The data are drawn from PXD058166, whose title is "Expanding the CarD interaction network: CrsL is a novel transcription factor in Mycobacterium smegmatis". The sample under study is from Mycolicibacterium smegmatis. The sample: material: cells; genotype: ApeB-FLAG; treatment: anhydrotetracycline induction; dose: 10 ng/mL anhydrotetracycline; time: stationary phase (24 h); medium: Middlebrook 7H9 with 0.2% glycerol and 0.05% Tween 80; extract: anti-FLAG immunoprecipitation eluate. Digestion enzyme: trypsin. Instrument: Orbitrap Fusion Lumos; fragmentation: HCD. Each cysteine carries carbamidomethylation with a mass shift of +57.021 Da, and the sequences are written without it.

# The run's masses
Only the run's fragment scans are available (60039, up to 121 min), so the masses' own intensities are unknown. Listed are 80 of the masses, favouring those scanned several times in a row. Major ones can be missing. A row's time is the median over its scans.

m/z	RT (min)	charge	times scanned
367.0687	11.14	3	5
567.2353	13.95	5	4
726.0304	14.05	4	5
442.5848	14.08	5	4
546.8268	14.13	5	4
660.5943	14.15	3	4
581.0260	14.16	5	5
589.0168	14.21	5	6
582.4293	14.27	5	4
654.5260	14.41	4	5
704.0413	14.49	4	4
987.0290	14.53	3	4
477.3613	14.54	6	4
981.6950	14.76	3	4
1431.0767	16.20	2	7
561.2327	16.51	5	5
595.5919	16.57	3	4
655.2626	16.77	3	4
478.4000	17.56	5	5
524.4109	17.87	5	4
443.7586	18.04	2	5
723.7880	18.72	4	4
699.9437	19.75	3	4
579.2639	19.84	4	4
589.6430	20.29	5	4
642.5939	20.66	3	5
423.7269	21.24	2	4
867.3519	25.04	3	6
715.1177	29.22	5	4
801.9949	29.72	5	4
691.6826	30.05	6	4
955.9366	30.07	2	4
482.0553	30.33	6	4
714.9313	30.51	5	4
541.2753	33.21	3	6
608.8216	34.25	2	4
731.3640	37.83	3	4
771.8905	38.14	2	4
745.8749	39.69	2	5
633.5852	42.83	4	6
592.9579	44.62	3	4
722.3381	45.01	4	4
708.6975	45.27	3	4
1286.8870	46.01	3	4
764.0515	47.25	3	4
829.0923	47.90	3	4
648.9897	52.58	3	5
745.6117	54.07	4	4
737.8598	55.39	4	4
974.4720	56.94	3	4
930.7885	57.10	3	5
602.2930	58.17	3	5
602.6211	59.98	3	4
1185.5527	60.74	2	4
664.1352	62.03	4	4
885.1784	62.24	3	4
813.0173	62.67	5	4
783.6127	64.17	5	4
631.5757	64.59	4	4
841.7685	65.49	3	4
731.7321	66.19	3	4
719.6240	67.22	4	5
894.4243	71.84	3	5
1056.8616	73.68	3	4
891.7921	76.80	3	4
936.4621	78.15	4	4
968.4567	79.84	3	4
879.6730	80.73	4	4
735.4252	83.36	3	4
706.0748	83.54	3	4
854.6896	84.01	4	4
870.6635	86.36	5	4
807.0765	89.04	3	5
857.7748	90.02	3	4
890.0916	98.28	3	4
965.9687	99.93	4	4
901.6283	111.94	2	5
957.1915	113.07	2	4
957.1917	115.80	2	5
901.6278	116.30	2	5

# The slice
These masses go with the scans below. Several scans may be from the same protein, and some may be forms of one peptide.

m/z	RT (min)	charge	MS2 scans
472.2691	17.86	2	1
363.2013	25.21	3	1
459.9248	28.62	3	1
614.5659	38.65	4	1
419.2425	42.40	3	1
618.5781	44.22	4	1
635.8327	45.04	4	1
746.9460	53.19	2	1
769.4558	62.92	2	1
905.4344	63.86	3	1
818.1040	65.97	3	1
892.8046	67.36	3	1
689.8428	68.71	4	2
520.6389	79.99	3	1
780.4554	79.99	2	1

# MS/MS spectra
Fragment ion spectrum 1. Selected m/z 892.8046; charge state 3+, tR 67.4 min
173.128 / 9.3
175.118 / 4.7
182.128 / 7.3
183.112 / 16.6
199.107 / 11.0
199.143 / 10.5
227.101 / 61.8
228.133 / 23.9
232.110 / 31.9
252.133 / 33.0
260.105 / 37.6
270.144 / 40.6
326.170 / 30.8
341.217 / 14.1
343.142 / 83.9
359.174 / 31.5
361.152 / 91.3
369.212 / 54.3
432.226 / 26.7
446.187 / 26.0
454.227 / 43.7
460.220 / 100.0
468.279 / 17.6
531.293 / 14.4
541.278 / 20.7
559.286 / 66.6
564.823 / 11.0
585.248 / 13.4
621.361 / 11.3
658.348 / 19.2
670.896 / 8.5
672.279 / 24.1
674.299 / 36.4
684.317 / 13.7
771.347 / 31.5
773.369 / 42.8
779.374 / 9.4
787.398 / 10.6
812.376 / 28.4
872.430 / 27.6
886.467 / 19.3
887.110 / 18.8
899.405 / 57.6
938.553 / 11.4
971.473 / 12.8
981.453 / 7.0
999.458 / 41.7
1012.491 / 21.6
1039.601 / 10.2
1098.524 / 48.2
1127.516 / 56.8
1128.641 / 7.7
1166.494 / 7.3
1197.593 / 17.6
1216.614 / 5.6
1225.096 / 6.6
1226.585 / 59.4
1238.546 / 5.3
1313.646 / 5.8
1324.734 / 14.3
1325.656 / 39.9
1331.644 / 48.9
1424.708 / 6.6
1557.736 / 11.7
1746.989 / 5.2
Assignment: GYTLRLPLDVLVVASANPEDYTNR - 60%
Interpreted peaks:
y1 175.118
b10^2+ 564.823
b11^2+ 621.361
b12^2+ 670.896
precursor-17^3+ 887.110
b10 1128.641
y10 1166.494

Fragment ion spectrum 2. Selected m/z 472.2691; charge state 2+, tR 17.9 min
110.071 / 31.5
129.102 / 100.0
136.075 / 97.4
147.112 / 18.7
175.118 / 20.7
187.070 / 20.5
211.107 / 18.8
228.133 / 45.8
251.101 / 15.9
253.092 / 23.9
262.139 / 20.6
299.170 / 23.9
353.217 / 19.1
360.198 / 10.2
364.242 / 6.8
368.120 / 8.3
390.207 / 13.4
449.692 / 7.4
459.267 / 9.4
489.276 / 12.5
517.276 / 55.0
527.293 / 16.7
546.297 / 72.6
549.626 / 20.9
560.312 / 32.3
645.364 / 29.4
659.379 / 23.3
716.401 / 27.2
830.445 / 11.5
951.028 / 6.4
Assignment: LNAVSVGQR - 99%
Interpreted peaks:
y1 175.118
b2-17 211.107
b2 228.133
b3 299.170
y3 360.198
y4 459.267
y5 546.297
y6 645.364
y7 716.401
y8 830.445

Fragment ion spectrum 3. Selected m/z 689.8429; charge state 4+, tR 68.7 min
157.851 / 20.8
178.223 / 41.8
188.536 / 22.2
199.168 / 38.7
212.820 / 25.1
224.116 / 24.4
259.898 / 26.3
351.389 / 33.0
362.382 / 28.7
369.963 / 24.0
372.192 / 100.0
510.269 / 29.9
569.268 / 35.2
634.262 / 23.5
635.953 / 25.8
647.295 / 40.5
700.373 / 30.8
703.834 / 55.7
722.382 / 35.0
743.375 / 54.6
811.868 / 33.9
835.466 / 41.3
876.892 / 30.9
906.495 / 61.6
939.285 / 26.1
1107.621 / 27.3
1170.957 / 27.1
Assignment: SAAEHLLLAVESELSSFNDPGERER - 90%
Interpreted peaks:
y6^2+ 372.192
int. PGERE 569.268
y11^2+ 647.295
y12^2+ 703.834
b7 722.382
y6 743.375
y14^2+ 811.868
b8 835.466
b9 906.495

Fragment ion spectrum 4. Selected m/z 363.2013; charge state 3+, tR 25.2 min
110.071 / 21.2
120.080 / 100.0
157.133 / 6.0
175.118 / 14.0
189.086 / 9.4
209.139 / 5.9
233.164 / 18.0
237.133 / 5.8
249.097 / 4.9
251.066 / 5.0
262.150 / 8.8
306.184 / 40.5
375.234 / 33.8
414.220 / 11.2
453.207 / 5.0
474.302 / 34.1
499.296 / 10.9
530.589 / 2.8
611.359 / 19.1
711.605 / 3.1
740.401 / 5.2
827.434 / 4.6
Assignment: FLSEHVLSR - 99%
Interpreted peaks:
imm H 110.071
imm F 120.080
y1 175.118
int. HV-28 209.139
a2 233.164
int. HV 237.133
y2 262.150
y5^2+ 306.184
y3 375.234
y7^2+ 414.220
int. SEHV 453.207
y4 474.302
y5 611.359
y6 740.401
y7 827.434

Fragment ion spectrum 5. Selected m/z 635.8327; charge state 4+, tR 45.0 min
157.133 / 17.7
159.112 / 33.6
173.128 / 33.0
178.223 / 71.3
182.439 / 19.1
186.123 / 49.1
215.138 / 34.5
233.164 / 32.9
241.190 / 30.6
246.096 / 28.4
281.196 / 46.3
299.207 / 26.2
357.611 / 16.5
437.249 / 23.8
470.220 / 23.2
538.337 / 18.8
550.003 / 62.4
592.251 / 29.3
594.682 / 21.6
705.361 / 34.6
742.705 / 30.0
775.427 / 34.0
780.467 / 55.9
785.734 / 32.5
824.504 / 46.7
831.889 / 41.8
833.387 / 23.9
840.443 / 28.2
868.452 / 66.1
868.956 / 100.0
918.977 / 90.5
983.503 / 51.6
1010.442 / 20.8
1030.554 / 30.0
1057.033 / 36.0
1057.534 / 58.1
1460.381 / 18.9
Assignment: GKLEFETGEEGREQAVLEHLLR - 90%
Interpreted peaks:
b2 186.123
b3-18 281.196
b3 299.207
y4 538.337
y13^2+ 775.427
y6 780.467
y20^3+ 785.734
y15^2+ 868.452
y15^2+ iso1 868.956
y16^2+ 918.977
y17^2+ 983.503
y18^2+ 1057.033
y18^2+ iso1 1057.534

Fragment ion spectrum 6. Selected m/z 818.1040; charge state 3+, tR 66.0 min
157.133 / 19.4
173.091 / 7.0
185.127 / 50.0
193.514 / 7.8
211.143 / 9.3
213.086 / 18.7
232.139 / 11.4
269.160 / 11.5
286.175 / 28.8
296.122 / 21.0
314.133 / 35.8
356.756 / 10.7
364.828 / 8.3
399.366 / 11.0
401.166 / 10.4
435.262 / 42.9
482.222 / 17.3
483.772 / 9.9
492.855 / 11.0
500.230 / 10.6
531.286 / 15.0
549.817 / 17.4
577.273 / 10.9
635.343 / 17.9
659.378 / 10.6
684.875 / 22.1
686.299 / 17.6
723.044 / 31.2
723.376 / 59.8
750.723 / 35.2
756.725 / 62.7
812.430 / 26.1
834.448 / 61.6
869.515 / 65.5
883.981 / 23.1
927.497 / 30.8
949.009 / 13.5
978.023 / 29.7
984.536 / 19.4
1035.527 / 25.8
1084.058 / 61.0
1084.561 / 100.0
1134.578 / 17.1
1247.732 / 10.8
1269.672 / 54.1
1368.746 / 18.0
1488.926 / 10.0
Assignment: LATPDTSVADLVGDIDPIKVAEGR - 99%
Interpreted peaks:
a2 157.133
int. AT 173.091
b2 185.127
int. PI 211.143
int. PD 213.086
y2 232.139
b3 286.175
int. TPD-18 296.122
int. TPD 314.133
int. PDTS 401.166
y8^2+ 435.262
y9-18^2+ 483.772
int. PDTSV 500.230
y5 531.286
y12^2+ 635.343
y6 659.378
y13^2+ 684.875
y21^3+ 723.044
y21^3+ iso1 723.376
y22^3+ 756.725
precursor-17^3+ 812.430
y16^2+ 834.448
y8 869.515
y17^2+ 883.981
y18^2+ 927.497
y19^2+ 978.023
y9 984.536
y20^2+ 1035.527
y21^2+ 1084.058
y21^2+ iso1 1084.561
y22^2+ 1134.578
y12 1269.672
y13 1368.746

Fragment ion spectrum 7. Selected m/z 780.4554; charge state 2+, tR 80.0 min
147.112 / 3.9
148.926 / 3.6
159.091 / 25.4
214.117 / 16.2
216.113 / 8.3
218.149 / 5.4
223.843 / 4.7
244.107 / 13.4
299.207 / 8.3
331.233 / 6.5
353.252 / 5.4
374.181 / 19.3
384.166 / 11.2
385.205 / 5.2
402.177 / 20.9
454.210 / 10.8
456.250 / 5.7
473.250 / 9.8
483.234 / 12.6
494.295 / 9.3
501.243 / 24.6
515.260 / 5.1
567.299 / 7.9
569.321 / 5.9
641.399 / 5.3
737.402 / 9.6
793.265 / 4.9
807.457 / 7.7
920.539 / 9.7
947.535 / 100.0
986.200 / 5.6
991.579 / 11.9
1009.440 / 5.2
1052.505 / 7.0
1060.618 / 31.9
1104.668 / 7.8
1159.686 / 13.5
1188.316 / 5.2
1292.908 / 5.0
Assignment: AAAIELALEALYLAK - 99%
Interpreted peaks:
y1 147.112
b3 214.117
y2 218.149
y3 331.233
y4 494.295
b6 569.321
y7 807.457
y8 920.539
y9 991.579
y10 1104.668

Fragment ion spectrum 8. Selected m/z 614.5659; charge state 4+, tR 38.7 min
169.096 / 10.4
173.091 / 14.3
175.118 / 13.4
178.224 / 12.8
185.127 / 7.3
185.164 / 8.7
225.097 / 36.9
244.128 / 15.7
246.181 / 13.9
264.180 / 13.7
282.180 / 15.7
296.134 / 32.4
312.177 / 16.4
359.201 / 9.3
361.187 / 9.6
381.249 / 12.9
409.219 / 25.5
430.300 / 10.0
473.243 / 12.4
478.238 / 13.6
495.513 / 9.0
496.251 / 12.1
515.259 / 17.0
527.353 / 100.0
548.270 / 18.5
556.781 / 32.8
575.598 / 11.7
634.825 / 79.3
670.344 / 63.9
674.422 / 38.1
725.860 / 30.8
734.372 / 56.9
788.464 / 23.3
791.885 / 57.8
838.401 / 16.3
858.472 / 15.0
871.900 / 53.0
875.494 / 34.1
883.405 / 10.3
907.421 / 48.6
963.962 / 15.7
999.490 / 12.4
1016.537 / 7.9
Assignment: SHAISLNDKELNEESNFPAIVK - 99%
Interpreted peaks:
b2 225.097
y2 246.181
y5^2+ 264.180
int. PAI 282.180
b3 296.134
int. PAIV 381.249
b4 409.219
y4 430.300
b5-18 478.238
b5 496.251
y5 527.353
b10^2+ 548.270
y6 674.422
y7 788.464
b8 838.401
y8-17 858.472
y8 875.494

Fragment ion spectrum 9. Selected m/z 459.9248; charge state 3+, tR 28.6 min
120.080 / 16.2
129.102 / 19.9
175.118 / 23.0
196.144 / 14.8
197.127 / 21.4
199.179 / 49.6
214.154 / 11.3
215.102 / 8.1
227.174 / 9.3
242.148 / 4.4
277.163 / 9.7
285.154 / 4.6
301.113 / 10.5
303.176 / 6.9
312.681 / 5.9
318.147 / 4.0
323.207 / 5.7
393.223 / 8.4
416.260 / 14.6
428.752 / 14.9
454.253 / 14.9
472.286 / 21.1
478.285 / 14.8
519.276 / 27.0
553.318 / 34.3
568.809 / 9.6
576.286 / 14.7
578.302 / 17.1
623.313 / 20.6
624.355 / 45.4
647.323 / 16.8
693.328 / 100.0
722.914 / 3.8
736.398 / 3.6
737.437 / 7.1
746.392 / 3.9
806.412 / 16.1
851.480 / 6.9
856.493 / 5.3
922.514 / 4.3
Assignment: QIVDANIAHLQR - 99%
Interpreted peaks:
y1 175.118
a2 214.154
b2 242.148
y4^2+ 277.163
int. DAN 301.113
y2 303.176
y5^2+ 312.681
b3-18 323.207
y3 416.260
y9^2+ 519.276
y4 553.318
y10^2+ 568.809
b6-18 623.313
y5 624.355
b7-18 736.398
y6 737.437
y7 851.480
y8 922.514
Apparently also in the isolation window: LIDNAAFR/2 at m/z 460.25, with b2 227.174, y3 393.223, y5 578.302, y6 693.328, y7 806.412

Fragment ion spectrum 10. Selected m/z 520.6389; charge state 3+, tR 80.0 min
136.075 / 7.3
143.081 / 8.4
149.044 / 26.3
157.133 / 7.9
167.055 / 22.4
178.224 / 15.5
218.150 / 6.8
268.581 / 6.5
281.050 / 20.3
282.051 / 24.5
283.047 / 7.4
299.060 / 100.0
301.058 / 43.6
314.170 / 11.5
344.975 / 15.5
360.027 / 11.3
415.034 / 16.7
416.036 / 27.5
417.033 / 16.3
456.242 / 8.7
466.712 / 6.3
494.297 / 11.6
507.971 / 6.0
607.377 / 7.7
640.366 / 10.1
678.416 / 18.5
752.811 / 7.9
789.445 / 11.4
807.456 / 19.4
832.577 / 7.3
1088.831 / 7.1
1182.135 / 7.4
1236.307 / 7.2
Same neutral mass as scan 7, in a different charge state and at about the same time. Shared peaks include scan 7's y2, y4 and y7.
Assignment: AAAIELALEALYLAK - 99%
Interpreted peaks:
imm Y 136.075
b2 143.081
y2 218.150
int. AIE 314.170
b5 456.242
y4 494.297
y5 607.377
b7 640.366
y6 678.416
y7-18 789.445
y7 807.456

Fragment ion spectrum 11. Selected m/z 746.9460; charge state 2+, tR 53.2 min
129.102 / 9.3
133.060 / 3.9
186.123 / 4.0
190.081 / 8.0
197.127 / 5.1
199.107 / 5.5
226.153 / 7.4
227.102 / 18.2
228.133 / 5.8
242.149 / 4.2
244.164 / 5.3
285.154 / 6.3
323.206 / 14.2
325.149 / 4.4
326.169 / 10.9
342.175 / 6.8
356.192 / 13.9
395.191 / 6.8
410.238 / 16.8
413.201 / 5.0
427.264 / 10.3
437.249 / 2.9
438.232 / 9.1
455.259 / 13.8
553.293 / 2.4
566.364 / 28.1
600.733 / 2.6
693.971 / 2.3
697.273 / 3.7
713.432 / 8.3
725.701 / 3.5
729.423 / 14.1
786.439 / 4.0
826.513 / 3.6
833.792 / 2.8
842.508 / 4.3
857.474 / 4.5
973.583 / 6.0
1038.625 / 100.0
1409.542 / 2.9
Assignment: AGLNVPVIPASSVLR - 90%
Interpreted peaks:
int. VP 197.127
int. LN 228.133
b3 242.149
int. GLN 285.154
b4 356.192
int. NVPV 410.238
a5 427.264
b5-18 437.249
b5-17 438.232
b5 455.259
y7 729.423
y8 842.508
y10 1038.625

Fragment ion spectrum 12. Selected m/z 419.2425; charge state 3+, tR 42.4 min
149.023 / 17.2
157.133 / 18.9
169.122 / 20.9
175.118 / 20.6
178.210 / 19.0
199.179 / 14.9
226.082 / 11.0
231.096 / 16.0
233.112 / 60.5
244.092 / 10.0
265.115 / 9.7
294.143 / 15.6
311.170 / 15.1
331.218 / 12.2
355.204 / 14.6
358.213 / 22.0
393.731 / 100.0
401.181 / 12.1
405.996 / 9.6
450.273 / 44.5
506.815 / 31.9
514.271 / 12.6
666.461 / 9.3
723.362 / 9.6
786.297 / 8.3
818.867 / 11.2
Assignment: ENLLAALAERR - 99%
Interpreted peaks:
y1 175.118
b2-18 226.082
b2 244.092
y2 331.218
y6^2+ 358.213
y7^2+ 393.731
y8^2+ 450.273
y9^2+ 506.815
y4-17 514.271

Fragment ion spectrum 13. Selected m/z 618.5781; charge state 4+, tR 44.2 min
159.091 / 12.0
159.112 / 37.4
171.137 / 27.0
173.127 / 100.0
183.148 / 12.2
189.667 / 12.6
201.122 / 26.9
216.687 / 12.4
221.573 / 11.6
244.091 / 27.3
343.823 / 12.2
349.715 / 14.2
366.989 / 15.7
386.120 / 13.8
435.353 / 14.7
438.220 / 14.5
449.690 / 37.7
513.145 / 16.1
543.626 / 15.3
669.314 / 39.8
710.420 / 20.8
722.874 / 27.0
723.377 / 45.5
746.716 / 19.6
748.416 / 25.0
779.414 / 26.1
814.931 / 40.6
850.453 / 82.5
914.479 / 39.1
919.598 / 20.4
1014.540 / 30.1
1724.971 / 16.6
Assignment: SLNESLQAAIAAAKVEEAERNTR - 90%
Interpreted peaks:
a2 173.127
b2 201.122
int. NE 244.091
y7^2+ 438.220
y15^3+ 543.626
y13^2+ 722.874
y13^2+ iso1 723.377
y14^2+ 779.414
y15^2+ 814.931
y16^2+ 850.453
y17^2+ 914.479
y19^2+ 1014.540

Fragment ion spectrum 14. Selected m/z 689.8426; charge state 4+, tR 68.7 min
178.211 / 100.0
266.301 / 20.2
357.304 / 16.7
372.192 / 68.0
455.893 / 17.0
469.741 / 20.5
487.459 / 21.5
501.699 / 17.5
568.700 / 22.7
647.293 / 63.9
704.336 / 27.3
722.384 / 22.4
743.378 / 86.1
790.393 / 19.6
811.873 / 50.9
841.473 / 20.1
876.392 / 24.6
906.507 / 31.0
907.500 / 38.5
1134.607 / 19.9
Same precursor as scan 3 and at about the same time. Recurring here: that scan's b7, b9, y6, y6^2+, y11^2+ and y14^2+.
Assignment: SAAEHLLLAVESELSSFNDPGERER - 90%
Interpreted peaks:
y6^2+ 372.192
y11^2+ 647.293
b7 722.384
y6 743.378
y14^2+ 811.873
y15^2+ 876.392
b9 906.507
b11 1134.607

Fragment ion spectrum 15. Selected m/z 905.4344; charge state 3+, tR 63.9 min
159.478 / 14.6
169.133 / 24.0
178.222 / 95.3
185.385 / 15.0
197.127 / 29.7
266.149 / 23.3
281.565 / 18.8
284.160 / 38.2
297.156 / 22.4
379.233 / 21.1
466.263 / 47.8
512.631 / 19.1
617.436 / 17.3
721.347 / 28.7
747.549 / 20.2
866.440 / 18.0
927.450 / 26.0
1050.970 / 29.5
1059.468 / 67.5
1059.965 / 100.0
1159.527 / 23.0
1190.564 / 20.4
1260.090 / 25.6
Assignment: no peptide assigned

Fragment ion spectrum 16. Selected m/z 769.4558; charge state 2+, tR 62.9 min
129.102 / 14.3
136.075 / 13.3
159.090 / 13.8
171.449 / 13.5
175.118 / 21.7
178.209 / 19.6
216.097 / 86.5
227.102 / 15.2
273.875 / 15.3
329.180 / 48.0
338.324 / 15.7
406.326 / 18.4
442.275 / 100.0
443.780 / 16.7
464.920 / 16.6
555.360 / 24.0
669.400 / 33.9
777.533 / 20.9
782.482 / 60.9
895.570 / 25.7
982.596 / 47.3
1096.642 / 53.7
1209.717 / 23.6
Assignment: SQLLNSLLNIPVAR - 99%
Interpreted peaks:
y1 175.118
b2 216.097
b3 329.180
y4 442.275
y5 555.360
y6 669.400
y7 782.482
y8 895.570
y9 982.596
b10 1096.642
y11 1209.717

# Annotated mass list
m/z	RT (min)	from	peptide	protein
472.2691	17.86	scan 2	LNAVSVGQR	Magnesium chelatase (A0R3L1)
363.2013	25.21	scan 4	FLSEHVLSR	iniA
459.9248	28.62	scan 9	QIVDANIAHLQR	iniA
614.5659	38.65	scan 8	SHAISLNDKELNEESNFPAIVK	iniA
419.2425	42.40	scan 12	ENLLAALAERR	Magnesium chelatase (A0R3L1)
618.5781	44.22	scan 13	SLNESLQAAIAAAKVEEAERNTR	iniA
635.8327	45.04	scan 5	GKLEFETGEEGREQAVLEHLLR	Magnesium chelatase (A0R3L1)
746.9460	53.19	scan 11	AGLNVPVIPASSVLR	iniA
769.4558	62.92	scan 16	SQLLNSLLNIPVAR	iniA
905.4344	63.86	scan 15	unassigned	-
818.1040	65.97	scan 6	LATPDTSVADLVGDIDPIKVAEGR	Magnesium chelatase (A0R3L1)
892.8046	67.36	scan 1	GYTLRLPLDVLVVASANPEDYTNR (uncertain)	Magnesium chelatase (A0R3L1), if the peptide is right
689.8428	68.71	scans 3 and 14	SAAEHLLLAVESELSSFNDPGERER	iniA
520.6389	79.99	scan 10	AAAIELALEALYLAK	Magnesium chelatase (A0R3L1)
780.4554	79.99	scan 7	AAAIELALEALYLAK	Magnesium chelatase (A0R3L1)

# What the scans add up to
- Scans 2, 5, 6, 7, 10 and 12: 5 peptides of Magnesium chelatase (MSMEG_5512, A0R3L1). These scans cover residues 31-41, 139-162, 346-367 and 424-447 of its 461 residues. Scan 1 may belong here too.
- Scans 3, 4, 8, 9, 11, 13, 14 and 16: 7 peptides of Isoniazid inducible gene protein IniA (iniA, I7FE16). These scans cover residues 77-90, 236-293, 308-332 and 577-599 of its 629 residues.